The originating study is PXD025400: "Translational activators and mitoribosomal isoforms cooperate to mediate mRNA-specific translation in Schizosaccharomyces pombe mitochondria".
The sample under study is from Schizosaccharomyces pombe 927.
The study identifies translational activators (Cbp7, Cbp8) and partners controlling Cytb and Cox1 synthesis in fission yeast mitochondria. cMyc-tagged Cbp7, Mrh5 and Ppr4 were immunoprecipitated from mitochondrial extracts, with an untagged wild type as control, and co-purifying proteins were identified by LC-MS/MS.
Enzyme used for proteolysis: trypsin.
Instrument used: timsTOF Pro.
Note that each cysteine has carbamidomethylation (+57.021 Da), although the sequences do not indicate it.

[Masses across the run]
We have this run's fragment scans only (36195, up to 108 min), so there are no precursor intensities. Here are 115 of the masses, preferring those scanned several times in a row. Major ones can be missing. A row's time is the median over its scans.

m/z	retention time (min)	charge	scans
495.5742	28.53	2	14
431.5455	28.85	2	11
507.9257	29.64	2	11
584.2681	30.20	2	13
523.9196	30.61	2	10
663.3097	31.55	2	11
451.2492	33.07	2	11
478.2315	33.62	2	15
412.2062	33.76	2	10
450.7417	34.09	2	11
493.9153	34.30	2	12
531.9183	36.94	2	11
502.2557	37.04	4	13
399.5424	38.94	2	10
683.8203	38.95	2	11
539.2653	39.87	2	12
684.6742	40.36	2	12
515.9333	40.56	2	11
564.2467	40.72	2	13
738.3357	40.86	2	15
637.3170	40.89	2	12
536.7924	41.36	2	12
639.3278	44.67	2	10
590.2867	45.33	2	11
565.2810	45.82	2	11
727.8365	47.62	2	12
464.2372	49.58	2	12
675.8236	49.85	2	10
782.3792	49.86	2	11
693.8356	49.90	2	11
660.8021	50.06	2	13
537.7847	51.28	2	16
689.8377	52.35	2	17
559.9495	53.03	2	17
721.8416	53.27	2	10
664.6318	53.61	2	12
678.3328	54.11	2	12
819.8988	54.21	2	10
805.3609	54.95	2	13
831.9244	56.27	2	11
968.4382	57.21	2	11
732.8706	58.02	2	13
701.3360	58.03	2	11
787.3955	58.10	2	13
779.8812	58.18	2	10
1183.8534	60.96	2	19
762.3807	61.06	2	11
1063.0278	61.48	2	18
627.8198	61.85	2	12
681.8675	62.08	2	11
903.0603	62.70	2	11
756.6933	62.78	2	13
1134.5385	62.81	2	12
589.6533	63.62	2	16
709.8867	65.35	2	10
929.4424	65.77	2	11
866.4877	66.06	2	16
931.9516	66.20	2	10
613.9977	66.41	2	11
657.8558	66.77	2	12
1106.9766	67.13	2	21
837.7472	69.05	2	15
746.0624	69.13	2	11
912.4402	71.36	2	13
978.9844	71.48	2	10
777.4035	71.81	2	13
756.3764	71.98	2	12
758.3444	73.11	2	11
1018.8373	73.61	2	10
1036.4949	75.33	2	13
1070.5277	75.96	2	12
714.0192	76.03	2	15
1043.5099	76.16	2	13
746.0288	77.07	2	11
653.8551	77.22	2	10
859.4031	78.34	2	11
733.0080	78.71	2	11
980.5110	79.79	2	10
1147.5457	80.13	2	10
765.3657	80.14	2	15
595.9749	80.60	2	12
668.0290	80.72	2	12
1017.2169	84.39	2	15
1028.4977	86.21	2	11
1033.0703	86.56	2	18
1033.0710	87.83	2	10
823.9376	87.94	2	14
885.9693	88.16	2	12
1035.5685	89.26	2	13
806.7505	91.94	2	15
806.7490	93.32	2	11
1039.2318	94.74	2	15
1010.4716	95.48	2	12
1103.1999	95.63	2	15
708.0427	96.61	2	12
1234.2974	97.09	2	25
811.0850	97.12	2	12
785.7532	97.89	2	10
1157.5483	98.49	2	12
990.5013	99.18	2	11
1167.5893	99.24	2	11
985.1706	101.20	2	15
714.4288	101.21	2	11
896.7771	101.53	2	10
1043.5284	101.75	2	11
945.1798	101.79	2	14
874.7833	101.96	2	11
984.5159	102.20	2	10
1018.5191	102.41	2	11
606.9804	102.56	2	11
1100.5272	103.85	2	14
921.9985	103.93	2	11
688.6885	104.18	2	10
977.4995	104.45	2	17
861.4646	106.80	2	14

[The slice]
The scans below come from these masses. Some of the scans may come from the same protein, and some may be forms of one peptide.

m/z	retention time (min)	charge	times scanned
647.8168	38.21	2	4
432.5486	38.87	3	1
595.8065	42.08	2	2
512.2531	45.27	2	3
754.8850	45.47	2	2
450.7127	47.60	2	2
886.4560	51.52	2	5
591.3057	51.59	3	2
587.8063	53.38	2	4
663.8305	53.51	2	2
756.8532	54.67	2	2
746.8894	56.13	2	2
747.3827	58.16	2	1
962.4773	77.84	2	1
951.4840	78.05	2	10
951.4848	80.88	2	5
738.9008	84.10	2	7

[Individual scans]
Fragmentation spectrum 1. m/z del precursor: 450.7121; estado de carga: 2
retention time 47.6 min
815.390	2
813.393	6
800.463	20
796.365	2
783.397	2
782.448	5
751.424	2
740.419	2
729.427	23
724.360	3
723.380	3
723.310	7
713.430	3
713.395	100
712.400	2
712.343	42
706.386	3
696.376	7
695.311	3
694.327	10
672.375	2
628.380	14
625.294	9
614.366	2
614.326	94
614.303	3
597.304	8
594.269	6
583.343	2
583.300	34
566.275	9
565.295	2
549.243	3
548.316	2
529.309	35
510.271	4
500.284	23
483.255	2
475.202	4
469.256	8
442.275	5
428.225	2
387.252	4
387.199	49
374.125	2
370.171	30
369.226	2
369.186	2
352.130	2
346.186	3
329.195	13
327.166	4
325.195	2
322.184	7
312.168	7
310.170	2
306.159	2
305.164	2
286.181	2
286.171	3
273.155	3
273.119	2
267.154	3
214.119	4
Plausible peptides:
1. STENFFR | high
Protein: Protein transport protein sft1 (sft1, Q09730)
What each peak is:
322.184: y2
469.256: y3
583.300: y4
712.343: y5
813.393: y6
305.164: y2-NH3
566.275: y4-NH3
694.327: y5-H2O
695.311: y5-NH3
796.365: y6-NH3
Apparently also in the isolation window: SVVNIPDR (2+), giving y3 387.199, y4 500.284, y5 614.326, y6 713.395

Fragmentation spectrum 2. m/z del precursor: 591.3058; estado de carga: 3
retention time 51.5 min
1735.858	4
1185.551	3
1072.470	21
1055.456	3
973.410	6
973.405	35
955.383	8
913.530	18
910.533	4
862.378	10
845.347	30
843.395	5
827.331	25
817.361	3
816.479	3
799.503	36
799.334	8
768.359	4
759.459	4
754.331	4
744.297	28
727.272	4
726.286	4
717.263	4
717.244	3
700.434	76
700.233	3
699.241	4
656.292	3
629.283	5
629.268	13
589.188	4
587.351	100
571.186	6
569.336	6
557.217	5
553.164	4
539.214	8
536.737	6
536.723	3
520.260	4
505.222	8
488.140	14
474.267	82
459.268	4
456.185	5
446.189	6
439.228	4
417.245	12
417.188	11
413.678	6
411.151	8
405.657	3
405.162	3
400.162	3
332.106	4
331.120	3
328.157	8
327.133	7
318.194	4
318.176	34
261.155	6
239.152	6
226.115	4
Plausible peptides:
1. KQCPDDTQVIIGVGGGK | high
Protein: Glycerol dehydrogenase 1 (gld1, O13702)
What each peak is:
261.155: y3
318.176: y4
417.245: y5
474.267: y6
587.351: y7
700.434: y8
799.503: y9
417.188: b3
629.268: b5
744.297: b6
845.347: b7
973.405: b8
1072.470: b9
536.737: b9^2
1185.551: b10
910.533: y10-NH3
239.152: b2-H2O
400.162: b3-NH3
726.286: b6-H2O
727.272: b6-NH3
827.331: b7-H2O
955.383: b8-H2O
1055.456: b9-NH3
332.106: int(DDT)
488.140: int(CPDD)
557.217: int(PDDTQ)
656.292: int(PDDTQV)

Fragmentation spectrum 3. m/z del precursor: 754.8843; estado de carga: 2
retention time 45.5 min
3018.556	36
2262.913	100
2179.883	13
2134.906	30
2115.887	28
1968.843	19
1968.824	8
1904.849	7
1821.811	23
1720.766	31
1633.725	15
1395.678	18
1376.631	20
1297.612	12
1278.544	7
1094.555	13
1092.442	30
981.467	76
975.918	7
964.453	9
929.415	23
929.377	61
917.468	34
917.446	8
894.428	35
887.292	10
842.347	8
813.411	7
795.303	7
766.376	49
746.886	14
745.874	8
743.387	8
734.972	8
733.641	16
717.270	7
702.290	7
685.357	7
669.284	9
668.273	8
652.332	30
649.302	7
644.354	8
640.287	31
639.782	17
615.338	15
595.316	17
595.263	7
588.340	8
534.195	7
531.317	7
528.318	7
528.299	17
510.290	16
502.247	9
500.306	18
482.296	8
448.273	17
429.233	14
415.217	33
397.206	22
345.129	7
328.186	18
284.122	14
Plausible peptides:
1. IVDSLSQNGM[+15.9949]TVTK | high
Protein: Glycerol dehydrogenase 1 (gld1, O13702)
What each peak is:
448.273: y4
595.316: y5
652.332: y6
766.376: y7
894.428: y8
981.467: y9
1094.555: y10
1395.678: y13
328.186: b3
415.217: b4
528.299: b5
615.338: b6
743.387: b7
917.468: y9-CH4SO
964.453: y9-NH3
640.287: y12-NH3^2
397.206: b4-H2O
510.290: b5-H2O
500.306: a5
745.874: prec-H2O^2

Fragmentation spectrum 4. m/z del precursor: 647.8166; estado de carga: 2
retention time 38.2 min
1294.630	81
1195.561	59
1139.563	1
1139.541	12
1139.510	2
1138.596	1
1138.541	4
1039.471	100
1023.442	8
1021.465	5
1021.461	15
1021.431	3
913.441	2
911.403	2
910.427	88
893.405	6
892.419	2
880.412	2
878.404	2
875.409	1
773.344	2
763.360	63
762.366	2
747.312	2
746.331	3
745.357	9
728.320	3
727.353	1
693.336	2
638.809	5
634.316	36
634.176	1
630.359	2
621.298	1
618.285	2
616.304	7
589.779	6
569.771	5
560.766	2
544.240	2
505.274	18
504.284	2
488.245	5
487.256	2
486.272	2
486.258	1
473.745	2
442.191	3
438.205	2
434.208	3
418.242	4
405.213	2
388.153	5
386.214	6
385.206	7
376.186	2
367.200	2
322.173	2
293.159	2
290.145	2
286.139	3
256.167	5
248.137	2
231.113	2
Plausible peptides:
1. VGVEFEESKDR | high
Protein: Glycerol dehydrogenase 1 (gld1, O13702)
What each peak is:
290.145: y2
418.242: y3
505.274: y4
634.316: y5
763.360: y6
910.427: y7
1039.471: y8
1138.541: y9
569.771: y9^2
1195.561: y10
256.167: b3
385.206: b4
560.766: b10^2
488.245: y4-NH3
616.304: y5-H2O
746.331: y6-NH3
892.419: y7-H2O
893.405: y7-NH3
1021.461: y8-H2O
367.200: b4-H2O
638.809: prec-H2O^2
1294.630: prec
286.139: int(GVE)
376.186: int(VEF)

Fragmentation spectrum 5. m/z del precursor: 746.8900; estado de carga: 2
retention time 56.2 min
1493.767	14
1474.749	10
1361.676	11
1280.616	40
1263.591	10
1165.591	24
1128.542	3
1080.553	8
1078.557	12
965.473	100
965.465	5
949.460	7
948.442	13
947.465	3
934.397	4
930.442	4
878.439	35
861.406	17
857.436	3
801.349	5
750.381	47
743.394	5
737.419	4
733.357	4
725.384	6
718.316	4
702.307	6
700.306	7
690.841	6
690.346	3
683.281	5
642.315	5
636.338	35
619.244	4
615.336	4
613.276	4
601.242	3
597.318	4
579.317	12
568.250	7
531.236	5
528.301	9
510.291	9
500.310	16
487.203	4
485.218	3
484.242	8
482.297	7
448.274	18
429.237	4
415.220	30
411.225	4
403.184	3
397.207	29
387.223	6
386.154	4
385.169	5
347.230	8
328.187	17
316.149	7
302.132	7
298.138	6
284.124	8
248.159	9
Relative to scan 3, the neutral mass is about 15.99 Da lighter. Recurring here: scan 3's b3, b4, b5, b6, b7 and y4. Moved by the same mass: that scan's y5 to 579.317, y6 to 636.338, y7 to 750.381, y8 to 878.439, y9 to 965.473.
Plausible peptides:
1. IVDSLSQNGMTVTK | high
Protein: Glycerol dehydrogenase 1 (gld1, O13702)
What each peak is:
248.159: y2
347.230: y3
448.274: y4
579.317: y5
636.338: y6
750.381: y7
878.439: y8
965.473: y9
1078.557: y10
1165.591: y11
1280.616: y12
690.346: y13^2
328.187: b3
415.220: b4
528.301: b5
615.336: b6
743.394: b7
857.436: b8
733.357: y7-NH3
861.406: y8-NH3
947.465: y9-H2O
948.442: y9-NH3
1263.591: y12-NH3
1361.676: y13-H2O
397.207: b4-H2O
510.291: b5-H2O
725.384: b7-H2O
1128.542: b11-H2O
387.223: a4
500.310: a5
284.124: int(VDS-H2O)
298.138: int(DSL-H2O)
302.132: int(VDS)
316.149: int(DSL)
403.184: int(DSLS)

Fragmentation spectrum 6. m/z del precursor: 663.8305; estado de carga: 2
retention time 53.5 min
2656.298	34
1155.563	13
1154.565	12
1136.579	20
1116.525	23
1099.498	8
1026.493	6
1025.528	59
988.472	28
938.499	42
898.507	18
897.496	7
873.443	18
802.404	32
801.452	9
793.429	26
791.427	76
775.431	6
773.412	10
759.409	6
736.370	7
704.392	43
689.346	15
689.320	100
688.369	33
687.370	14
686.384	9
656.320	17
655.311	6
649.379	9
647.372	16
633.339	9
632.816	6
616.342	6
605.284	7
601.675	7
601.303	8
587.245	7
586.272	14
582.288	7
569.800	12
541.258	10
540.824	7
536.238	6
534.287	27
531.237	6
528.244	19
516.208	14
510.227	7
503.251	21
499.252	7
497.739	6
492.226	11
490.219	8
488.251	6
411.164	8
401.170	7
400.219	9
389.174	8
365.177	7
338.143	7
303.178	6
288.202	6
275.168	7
Plausible peptides:
1. ATESFSGLSNSVK | high
Protein: Protein transport protein sft1 (sft1, Q09730)
What each peak is:
534.287: y5
647.372: y6
704.392: y7
791.427: y8
938.499: y9
1025.528: y10
1154.565: y11
389.174: b4
536.238: b5
686.384: y7-H2O
687.370: y7-NH3
773.412: y8-H2O
1136.579: y11-H2O
655.311: prec-NH3^2
1155.563: y11 13C

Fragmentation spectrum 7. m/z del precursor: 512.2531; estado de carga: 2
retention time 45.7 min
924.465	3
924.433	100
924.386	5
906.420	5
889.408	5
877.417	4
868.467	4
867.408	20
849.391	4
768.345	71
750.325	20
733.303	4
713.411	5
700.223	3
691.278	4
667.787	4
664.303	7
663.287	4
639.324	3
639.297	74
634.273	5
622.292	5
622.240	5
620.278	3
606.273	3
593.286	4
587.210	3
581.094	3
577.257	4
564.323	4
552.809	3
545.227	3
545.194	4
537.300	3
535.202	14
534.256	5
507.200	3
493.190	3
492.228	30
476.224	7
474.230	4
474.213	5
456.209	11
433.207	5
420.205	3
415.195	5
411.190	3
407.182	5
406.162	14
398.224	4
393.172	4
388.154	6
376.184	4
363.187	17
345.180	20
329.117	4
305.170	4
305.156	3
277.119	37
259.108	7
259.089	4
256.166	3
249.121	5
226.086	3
Against scan 4, the neutral mass is about 271.13 Da lighter. The peaks in common include scan 4's b3. Moved by the same mass: that scan's y5 to 363.187 (y3 here), y6 to 492.228 (y4 here), y7 to 639.297 (y5 here), y8 to 768.345 (y6 here), y9 to 867.408 (y7 here).
Plausible peptides:
1. VGVEFEESK | high
Protein: Glycerol dehydrogenase 1 (gld1, O13702)
What each peak is:
363.187: y3
492.228: y4
639.297: y5
768.345: y6
867.408: y7
924.433: y8
256.166: b3
345.180: y3-H2O
474.213: y4-H2O
750.325: y6-H2O
849.391: y7-H2O
906.420: y8-H2O
249.121: int(EF-CO)
259.108: int(EF-H2O)
277.119: int(EF)
376.184: int(VEF)
406.162: int(EFE)
433.207: int(GVEF)
493.190: int(FEES)
535.202: int(EFEE)

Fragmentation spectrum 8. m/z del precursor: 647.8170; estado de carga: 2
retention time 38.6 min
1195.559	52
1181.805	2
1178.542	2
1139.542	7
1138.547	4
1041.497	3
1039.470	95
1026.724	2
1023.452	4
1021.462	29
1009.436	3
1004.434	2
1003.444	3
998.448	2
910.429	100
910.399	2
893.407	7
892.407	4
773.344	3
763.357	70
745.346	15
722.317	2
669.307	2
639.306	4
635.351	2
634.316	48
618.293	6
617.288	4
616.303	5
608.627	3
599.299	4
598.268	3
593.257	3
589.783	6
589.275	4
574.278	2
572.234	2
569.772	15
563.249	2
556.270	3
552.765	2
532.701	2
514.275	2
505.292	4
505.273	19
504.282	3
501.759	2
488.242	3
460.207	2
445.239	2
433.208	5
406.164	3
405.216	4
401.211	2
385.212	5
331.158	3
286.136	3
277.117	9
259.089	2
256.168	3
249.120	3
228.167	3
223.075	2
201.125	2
Same precursor as scan 4 and at about the same time. Shared peaks include scan 4's y4, y5, y6, y7, y8, y9, y9^2 and y10.
Plausible peptides:
1. VGVEFEESKDR | high
Protein: Glycerol dehydrogenase 1 (gld1, O13702)
What each peak is:
505.273: y4
634.316: y5
763.357: y6
910.429: y7
1039.470: y8
1138.547: y9
569.772: y9^2
1195.559: y10
256.168: b3
385.212: b4
401.211: y3-NH3
488.242: y4-NH3
616.303: y5-H2O
617.288: y5-NH3
745.346: y6-H2O
892.407: y7-H2O
893.407: y7-NH3
1021.462: y8-H2O
1178.542: y10-NH3
589.275: y10-H2O^2
639.306: prec-NH3^2
277.117: int(EF)
406.164: int(EFE)
433.208: int(GVEF)
460.207: int(ESKD)

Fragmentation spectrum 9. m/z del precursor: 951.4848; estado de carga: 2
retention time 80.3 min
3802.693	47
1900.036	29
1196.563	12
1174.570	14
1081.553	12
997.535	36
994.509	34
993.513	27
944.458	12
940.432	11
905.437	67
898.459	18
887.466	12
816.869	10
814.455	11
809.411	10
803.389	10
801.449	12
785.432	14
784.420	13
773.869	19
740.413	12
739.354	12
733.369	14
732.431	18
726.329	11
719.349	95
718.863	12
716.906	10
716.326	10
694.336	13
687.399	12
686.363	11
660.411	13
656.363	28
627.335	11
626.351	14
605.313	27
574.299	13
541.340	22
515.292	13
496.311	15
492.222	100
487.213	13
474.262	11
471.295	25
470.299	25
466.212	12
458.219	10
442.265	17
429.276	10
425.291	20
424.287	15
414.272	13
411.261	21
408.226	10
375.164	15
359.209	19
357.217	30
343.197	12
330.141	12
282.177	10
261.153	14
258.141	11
Plausible peptides:
1. SAVVLADQNVWNICANK | high
Protein: Glycerol dehydrogenase 1 (gld1, O13702)
What each peak is:
261.153: y2
492.222: y4
605.313: y5
719.349: y6
905.437: y7
258.141: b3
357.217: b4
470.299: b5
541.340: b6
656.363: b7
784.420: b8
898.459: b9
997.535: b10

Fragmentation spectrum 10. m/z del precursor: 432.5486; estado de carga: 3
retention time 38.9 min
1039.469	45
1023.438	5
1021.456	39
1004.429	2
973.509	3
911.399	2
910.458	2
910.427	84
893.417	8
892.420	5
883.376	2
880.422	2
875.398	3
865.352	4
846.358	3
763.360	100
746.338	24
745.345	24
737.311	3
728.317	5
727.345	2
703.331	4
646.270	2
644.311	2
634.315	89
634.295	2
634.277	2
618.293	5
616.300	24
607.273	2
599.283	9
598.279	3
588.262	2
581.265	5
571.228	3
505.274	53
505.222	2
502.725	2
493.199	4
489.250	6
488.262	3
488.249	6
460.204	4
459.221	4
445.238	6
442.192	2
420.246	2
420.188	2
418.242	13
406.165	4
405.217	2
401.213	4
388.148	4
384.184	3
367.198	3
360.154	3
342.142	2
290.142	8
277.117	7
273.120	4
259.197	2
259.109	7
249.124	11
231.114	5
Plausible peptides:
1. VGVEFEESKDR via the M+1 peak | high
Protein: Glycerol dehydrogenase 1 (gld1, O13702)
What each peak is:
290.142: y2
418.242: y3
505.274: y4
634.315: y5
763.360: y6
910.427: y7
1039.469: y8
598.279: y10^2
273.120: y2-NH3
401.213: y3-NH3
488.249: y4-NH3
616.300: y5-H2O
745.345: y6-H2O
746.338: y6-NH3
892.420: y7-H2O
1021.456: y8-H2O
367.198: b4-H2O
249.124: int(EF-CO)
259.109: int(EF-H2O)
277.117: int(EF)
460.204: int(ESKD)
893.417: y7-H2O 13C

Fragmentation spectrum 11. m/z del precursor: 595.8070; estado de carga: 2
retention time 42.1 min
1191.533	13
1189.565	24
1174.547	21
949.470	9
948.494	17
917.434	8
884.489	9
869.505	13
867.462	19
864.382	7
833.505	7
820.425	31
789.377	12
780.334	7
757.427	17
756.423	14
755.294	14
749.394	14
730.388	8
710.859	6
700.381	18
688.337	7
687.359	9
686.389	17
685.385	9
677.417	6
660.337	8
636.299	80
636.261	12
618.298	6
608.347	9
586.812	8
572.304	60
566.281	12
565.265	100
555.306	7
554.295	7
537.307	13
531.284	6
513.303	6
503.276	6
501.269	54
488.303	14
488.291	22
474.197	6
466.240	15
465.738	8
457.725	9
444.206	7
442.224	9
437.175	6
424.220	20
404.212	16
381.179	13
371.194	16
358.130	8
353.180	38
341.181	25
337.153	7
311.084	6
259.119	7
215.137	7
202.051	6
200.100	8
Plausible peptides:
1. EIQALAPSSM[+15.9949]K | high
Protein: Actin (act1, P10989)
What each peak is:
381.179: y3
565.265: y5
636.299: y6
749.394: y7
820.425: y8
948.494: y9
531.284: y10^2
371.194: b3
442.224: b4
555.306: b5
404.212: y4-CH4SO
501.269: y5-CH4SO
572.304: y6-CH4SO
618.298: y6-H2O
685.385: y7-CH4SO
756.423: y8-CH4SO
465.738: y9-H2O^2
466.240: y9-NH3^2
353.180: b3-H2O
424.220: b4-H2O
537.307: b5-H2O
608.347: b6-H2O
215.137: a2
586.812: prec-H2O^2

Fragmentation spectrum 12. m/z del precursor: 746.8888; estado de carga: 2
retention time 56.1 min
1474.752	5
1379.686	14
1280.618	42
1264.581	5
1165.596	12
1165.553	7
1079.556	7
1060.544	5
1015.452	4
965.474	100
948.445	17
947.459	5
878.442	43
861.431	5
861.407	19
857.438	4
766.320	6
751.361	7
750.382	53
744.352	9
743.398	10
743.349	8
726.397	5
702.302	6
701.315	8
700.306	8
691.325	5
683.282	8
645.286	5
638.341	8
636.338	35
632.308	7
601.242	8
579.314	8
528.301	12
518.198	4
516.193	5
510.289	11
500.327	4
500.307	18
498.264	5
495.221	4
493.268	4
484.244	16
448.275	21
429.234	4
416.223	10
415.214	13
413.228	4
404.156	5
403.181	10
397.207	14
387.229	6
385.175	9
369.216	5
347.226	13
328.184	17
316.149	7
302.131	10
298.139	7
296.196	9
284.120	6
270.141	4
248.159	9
Same precursor as scan 5 and at about the same time. Recurring here: scan 5's y4, y5, y6, y7, y8, y9, y11 and y12.
Plausible peptides:
1. IVDSLSQNGMTVTK | high
Protein: Glycerol dehydrogenase 1 (gld1, O13702)
What each peak is:
248.159: y2
347.226: y3
448.275: y4
579.314: y5
636.338: y6
750.382: y7
878.442: y8
965.474: y9
1165.596: y11
1280.618: y12
1379.686: y13
328.184: b3
415.214: b4
528.301: b5
743.398: b7
857.438: b8
861.407: y8-NH3
947.459: y9-H2O
948.445: y9-NH3
1060.544: y10-H2O
632.308: y12-NH3^2
397.207: b4-H2O
510.289: b5-H2O
500.307: a5
298.139: int(DSL-H2O)
316.149: int(DSL)
403.181: int(DSLS)

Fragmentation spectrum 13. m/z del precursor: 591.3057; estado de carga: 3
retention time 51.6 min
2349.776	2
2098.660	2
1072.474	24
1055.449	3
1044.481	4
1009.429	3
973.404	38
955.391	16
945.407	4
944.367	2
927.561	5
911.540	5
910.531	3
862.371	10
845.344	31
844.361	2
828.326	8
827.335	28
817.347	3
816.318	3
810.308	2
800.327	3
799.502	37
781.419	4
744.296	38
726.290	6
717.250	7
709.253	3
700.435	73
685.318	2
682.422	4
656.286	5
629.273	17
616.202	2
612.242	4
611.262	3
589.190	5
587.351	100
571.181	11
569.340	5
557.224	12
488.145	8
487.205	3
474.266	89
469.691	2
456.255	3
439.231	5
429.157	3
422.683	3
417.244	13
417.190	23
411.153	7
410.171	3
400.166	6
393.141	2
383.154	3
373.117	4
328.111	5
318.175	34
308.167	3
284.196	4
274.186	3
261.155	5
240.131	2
The same precursor as scan 2 and at about the same time. Shared peaks include scan 2's b9, y3, y4, y5, y6, y7, y8 and y9.
Plausible peptides:
1. KQCPDDTQVIIGVGGGK | high
Protein: Glycerol dehydrogenase 1 (gld1, O13702)
What each peak is:
261.155: y3
318.175: y4
417.244: y5
474.266: y6
587.351: y7
700.435: y8
799.502: y9
927.561: y10
417.190: b3
629.273: b5
744.296: b6
845.344: b7
973.404: b8
487.205: b8^2
1072.474: b9
910.531: y10-NH3
240.131: b2-NH3
400.166: b3-NH3
611.262: b5-H2O
612.242: b5-NH3
726.290: b6-H2O
827.335: b7-H2O
828.326: b7-NH3
955.391: b8-H2O
1055.449: b9-NH3
817.347: a7
945.407: a8
1044.481: a9
284.196: int(IIG)
328.111: int(PDD)
373.117: int(CPD)
488.145: int(CPDD)
656.286: int(PDDTQV)

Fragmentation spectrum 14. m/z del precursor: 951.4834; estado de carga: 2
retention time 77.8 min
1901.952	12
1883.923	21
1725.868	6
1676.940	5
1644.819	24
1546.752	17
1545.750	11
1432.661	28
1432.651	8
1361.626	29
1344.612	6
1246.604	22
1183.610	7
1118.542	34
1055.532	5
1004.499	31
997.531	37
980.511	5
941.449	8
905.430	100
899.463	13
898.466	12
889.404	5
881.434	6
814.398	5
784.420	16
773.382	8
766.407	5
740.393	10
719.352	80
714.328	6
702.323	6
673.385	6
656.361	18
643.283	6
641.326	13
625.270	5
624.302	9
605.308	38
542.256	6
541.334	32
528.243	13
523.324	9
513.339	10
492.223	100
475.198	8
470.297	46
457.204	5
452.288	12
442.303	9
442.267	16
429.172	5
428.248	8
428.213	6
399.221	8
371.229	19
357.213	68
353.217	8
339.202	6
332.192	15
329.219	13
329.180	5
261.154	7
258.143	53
Same precursor as scan 9, but 2 min earlier. Shared peaks include that scan's b8, b9, b10, y2, y4, y5, y6 and y7.
Plausible peptides:
1. SAVVLADQNVWNICANK | high
Protein: Glycerol dehydrogenase 1 (gld1, O13702)
What each peak is:
261.154: y2
332.192: y3
492.223: y4
605.308: y5
719.352: y6
905.430: y7
1004.499: y8
1118.542: y9
1246.604: y10
1361.626: y11
1432.661: y12
1545.750: y13
773.382: y13^2
1644.819: y14
258.143: b3
357.213: b4
470.297: b5
541.334: b6
656.361: b7
784.420: b8
898.466: b9
997.531: b10
1183.610: b11
475.198: y4-NH3
702.323: y6-NH3
1344.612: y11-NH3
814.398: y14-NH3^2
1725.868: y15-H2O
339.202: b4-H2O
452.288: b5-H2O
523.324: b6-H2O
766.407: b8-H2O
881.434: b9-NH3
980.511: b10-NH3
329.219: a4
442.303: a5
513.339: a6
1901.952: prec
399.221: int(VLAD)
428.213: int(LADQ)
429.172: int(ADQN)
457.204: int(DQNV)
899.463: b9 13C
1546.752: y13 13C

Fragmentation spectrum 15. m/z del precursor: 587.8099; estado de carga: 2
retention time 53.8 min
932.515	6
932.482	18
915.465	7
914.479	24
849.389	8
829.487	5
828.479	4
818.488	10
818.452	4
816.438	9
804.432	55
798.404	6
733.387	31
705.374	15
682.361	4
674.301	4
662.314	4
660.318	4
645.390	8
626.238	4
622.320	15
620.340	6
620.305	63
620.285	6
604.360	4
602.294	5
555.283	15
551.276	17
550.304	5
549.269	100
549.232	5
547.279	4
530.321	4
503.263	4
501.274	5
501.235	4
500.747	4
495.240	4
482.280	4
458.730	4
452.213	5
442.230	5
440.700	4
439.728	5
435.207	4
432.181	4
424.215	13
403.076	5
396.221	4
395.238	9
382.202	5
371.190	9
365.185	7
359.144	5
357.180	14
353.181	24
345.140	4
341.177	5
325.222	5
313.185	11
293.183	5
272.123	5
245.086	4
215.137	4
Against scan 11, the neutral mass is about 15.99 Da lighter. Shared peaks include that scan's b3 and b4. Shifted by that mass: scan 11's y3 to 365.185, y5 to 549.269, y6 to 620.305, y7 to 733.387, y8 to 804.432.
Plausible peptides:
1. EIQALAPSSMK | high
Protein: Actin (act1, P10989)
What each peak is:
365.185: y3
452.213: y4
549.269: y5
620.305: y6
733.387: y7
804.432: y8
932.482: y9
371.190: b3
442.230: b4
602.294: y6-H2O
914.479: y9-H2O
915.465: y9-NH3
353.181: b3-H2O
424.215: b4-H2O
215.137: a2
272.123: int(PSS)
313.185: int(IQA)

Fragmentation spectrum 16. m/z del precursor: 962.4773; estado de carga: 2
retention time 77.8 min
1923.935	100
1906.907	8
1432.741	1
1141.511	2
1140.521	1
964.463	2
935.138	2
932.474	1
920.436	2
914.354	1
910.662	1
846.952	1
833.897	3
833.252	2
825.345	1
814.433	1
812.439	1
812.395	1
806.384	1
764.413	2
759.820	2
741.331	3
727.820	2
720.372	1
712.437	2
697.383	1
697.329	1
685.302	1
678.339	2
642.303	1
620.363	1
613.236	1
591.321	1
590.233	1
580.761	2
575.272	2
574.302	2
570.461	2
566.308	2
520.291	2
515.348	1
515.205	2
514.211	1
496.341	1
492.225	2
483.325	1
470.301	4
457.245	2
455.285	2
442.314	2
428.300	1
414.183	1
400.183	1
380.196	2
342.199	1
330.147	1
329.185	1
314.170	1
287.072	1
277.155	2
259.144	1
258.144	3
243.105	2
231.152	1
Plausible peptides: unassigned

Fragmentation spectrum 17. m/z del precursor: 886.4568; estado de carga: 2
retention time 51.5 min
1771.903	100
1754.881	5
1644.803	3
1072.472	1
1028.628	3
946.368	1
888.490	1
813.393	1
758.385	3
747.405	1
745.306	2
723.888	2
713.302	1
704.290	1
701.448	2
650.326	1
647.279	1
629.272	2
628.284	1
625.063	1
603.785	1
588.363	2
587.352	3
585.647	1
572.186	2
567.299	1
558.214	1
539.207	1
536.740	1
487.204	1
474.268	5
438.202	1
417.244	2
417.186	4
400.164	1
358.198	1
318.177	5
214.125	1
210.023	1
Same neutral mass as scan 2, in a different charge state and at about the same time. Shared peaks include scan 2's b3, b5, b9, b9^2, y4, y5, y6 and y7.
Plausible peptides:
1. KQCPDDTQVIIGVGGGK | high
Protein: Glycerol dehydrogenase 1 (gld1, O13702)
What each peak is:
318.177: y4
417.244: y5
474.268: y6
587.352: y7
1028.628: y11
758.385: y15^2
417.186: b3
629.272: b5
487.204: b8^2
1072.472: b9
536.740: b9^2
813.393: b16^2
400.164: b3-NH3
1771.903: prec

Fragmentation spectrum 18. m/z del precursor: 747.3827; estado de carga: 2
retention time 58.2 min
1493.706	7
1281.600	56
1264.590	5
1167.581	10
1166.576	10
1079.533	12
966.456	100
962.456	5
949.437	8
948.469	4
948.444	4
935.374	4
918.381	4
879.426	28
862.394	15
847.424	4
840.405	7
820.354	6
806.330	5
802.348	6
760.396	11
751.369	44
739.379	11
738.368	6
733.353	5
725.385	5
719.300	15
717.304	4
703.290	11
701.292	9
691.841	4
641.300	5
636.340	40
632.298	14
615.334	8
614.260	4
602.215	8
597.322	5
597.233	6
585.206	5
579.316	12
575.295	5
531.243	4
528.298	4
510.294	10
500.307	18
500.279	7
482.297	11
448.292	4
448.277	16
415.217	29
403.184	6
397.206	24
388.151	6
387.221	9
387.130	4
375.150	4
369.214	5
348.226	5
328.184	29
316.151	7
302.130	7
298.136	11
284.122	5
Relative to scan 5, the neutral mass is about 0.99 Da heavier. Shared peaks include that scan's b3, b4, b5, b6, y4, y5 and y6. Moved by the same mass: scan 5's y7 to 751.369, y8 to 879.426, y9 to 966.456, y10 to 1079.533, y11 to 1166.576.
Plausible peptides:
1. IVDSLSQN[+0.9840]GMTVTK | high
Protein: Glycerol dehydrogenase 1 (gld1, O13702)
What each peak is:
448.277: y4
579.316: y5
636.340: y6
751.369: y7
879.426: y8
966.456: y9
1079.533: y10
1166.576: y11
1281.600: y12
641.300: y12^2
328.184: b3
415.217: b4
528.298: b5
615.334: b6
733.353: y7-H2O
862.394: y8-NH3
948.444: y9-H2O
949.437: y9-NH3
1264.590: y12-NH3
632.298: y12-H2O^2
397.206: b4-H2O
510.294: b5-H2O
597.322: b6-H2O
725.385: b7-H2O
840.405: b8-H2O
387.221: a4
500.307: a5
738.368: prec-H2O^2
316.151: int(DSL)
403.184: int(DSLS)
1167.581: y11 13C

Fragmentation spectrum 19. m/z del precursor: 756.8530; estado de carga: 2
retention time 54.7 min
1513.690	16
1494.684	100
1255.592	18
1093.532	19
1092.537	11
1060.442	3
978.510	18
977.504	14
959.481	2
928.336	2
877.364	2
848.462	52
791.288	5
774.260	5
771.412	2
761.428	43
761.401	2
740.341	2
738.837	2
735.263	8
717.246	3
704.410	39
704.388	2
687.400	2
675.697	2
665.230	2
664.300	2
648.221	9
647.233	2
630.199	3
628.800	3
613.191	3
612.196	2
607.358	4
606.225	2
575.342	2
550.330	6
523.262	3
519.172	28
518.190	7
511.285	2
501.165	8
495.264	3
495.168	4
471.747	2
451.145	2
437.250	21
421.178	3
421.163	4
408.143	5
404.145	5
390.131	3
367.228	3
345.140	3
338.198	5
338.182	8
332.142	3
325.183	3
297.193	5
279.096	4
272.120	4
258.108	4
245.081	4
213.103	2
Plausible peptides:
1. QEYDESGPGIVYR | high
Protein: Actin (act1, P10989)
What each peak is:
338.182: y2
437.250: y3
550.330: y4
607.358: y5
704.410: y6
761.428: y7
848.462: y8
977.504: y9
1092.537: y10
1255.592: y11
258.108: b2
959.481: y9-H2O
404.145: b3-NH3
518.190: b4-H2O
519.172: b4-NH3
647.233: b5-H2O
648.221: b5-NH3
791.288: b7-H2O
279.096: int(YD)
390.131: int(EYD-H2O)
408.143: int(EYD)
495.168: int(YDES)

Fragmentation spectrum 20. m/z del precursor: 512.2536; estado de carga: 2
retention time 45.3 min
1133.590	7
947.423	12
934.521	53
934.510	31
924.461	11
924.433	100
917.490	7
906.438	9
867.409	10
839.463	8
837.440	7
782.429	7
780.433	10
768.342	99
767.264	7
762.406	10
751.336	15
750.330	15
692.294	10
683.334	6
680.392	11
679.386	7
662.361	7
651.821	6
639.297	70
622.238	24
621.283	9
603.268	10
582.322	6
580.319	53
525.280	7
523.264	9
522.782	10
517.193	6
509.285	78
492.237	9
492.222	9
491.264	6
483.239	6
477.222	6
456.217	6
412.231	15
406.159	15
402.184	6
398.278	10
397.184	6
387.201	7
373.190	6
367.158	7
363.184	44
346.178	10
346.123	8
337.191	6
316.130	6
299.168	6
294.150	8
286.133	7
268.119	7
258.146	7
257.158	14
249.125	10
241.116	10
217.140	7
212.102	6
Same precursor as scan 7 and at about the same time. The peaks in common include scan 7's y3, y4, y5, y6, y7 and y8.
Plausible peptides:
1. VGVEFEESK | high
Protein: Glycerol dehydrogenase 1 (gld1, O13702)
What each peak is:
363.184: y3
492.237: y4
639.297: y5
768.342: y6
867.409: y7
924.433: y8
621.283: y5-H2O
750.330: y6-H2O
346.123: int(EES)
406.159: int(EFE)

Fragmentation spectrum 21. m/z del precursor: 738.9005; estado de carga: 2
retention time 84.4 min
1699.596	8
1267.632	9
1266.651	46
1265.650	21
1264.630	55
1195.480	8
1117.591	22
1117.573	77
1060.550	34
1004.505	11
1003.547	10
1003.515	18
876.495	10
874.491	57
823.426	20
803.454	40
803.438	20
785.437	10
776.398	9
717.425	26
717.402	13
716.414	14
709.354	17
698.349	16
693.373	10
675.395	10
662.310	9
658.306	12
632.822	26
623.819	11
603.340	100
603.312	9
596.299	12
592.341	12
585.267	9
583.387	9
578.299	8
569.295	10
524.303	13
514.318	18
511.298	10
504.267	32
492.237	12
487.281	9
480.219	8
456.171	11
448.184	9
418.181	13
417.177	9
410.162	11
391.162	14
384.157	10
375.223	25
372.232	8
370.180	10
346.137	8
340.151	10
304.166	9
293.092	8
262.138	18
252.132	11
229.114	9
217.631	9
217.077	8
Plausible peptides:
1. LVFGGEASLVELDK | high
Protein: Glycerol dehydrogenase 1 (gld1, O13702)
What each peak is:
262.138: y2
375.223: y3
504.267: y4
603.340: y5
716.414: y6
803.454: y7
874.491: y8
1003.515: y9
1060.550: y10
1117.573: y11
1264.630: y12
632.822: y12^2
603.312: b6
785.437: y7-H2O
623.819: y12-H2O^2
304.166: int(VFG)
391.162: int(FGGE)

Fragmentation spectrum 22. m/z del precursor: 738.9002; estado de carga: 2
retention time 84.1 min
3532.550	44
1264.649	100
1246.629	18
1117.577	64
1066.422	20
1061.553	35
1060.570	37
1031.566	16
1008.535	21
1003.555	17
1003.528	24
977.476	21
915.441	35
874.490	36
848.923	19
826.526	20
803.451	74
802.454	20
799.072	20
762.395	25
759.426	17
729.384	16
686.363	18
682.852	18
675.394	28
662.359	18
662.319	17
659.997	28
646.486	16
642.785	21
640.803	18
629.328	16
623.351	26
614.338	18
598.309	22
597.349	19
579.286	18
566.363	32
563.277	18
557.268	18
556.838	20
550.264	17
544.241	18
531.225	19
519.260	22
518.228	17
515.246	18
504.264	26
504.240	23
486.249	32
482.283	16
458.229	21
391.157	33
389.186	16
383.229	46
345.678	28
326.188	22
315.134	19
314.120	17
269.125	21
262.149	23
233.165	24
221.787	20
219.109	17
Same precursor as scan 21 and at about the same time. Shared peaks include scan 21's y4, y7, y8, y9, y10, y11 and y12.
Plausible peptides:
1. LVFGGEASLVELDK | high
Protein: Glycerol dehydrogenase 1 (gld1, O13702)
What each peak is:
504.264: y4
803.451: y7
874.490: y8
1003.528: y9
1060.570: y10
1117.577: y11
1264.649: y12
486.249: y4-H2O
1246.629: y12-H2O

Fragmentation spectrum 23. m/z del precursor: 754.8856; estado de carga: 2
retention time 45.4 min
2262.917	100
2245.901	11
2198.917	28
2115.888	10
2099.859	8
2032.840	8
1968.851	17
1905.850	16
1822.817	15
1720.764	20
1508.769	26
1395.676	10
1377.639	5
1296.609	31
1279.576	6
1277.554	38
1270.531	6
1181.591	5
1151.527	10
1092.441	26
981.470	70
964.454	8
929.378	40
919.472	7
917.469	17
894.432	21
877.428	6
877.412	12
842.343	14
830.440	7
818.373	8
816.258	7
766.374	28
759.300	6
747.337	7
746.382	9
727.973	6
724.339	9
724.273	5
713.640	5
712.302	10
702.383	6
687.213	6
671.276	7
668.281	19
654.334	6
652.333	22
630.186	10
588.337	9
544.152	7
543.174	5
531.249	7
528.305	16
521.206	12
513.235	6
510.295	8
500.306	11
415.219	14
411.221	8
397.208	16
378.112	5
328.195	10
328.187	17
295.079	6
The same precursor as scan 3 and at about the same time. Recurring here: that scan's b3, b4, b5, y6, y7, y8, y9 and y13.
Plausible peptides:
1. IVDSLSQNGM[+15.9949]TVTK | high
Protein: Glycerol dehydrogenase 1 (gld1, O13702)
What each peak is:
652.333: y6
766.374: y7
894.432: y8
981.470: y9
1181.591: y11
1296.609: y12
1395.676: y13
328.187: b3
415.219: b4
528.305: b5
588.337: y6-CH4SO
830.440: y8-CH4SO
877.412: y8-NH3
917.469: y9-CH4SO
1279.576: y12-NH3
397.208: b4-H2O
510.295: b5-H2O
500.306: a5
746.382: prec-NH3^2
1508.769: prec

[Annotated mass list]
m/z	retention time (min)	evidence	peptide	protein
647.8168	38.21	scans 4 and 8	VGVEFEESKDR	gld1
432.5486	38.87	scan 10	VGVEFEESKDR via the M+1 peak	gld1
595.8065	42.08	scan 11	EIQALAPSSM[+15.9949]K	act1
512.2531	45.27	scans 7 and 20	VGVEFEESK	gld1
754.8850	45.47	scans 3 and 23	IVDSLSQNGM[+15.9949]TVTK	gld1
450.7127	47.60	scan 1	STENFFR	sft1
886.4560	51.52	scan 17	KQCPDDTQVIIGVGGGK	gld1
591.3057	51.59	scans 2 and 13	KQCPDDTQVIIGVGGGK	gld1
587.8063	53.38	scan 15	EIQALAPSSMK	act1
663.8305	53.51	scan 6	ATESFSGLSNSVK	sft1
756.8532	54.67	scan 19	QEYDESGPGIVYR	act1
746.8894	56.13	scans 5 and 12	IVDSLSQNGMTVTK	gld1
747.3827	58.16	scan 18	IVDSLSQN[+0.9840]GMTVTK	gld1
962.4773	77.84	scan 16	unknown	-
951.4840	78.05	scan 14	SAVVLADQNVWNICANK	gld1
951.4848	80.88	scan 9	SAVVLADQNVWNICANK	gld1
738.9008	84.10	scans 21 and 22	LVFGGEASLVELDK	gld1

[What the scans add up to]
- Scans 1 and 6: 2 peptides of Protein transport protein sft1 (sft1, Q09730). These scans cover residues 39-51 and 53-59 of its 91 residues.
- Scans 2, 3, 4, 5, 7, 8, 9, 10, 12, 13, 14, 17, 18, 20, 21, 22 and 23: 6 peptides of Glycerol dehydrogenase 1 (gld1, O13702). These scans cover residues 54-64, 93-137 and 140-156 of its 450 residues.
- Scans 11, 15 and 19: 2 peptides of Actin (act1, P10989). These scans cover residues 316-326 and 360-372 of its 375 residues.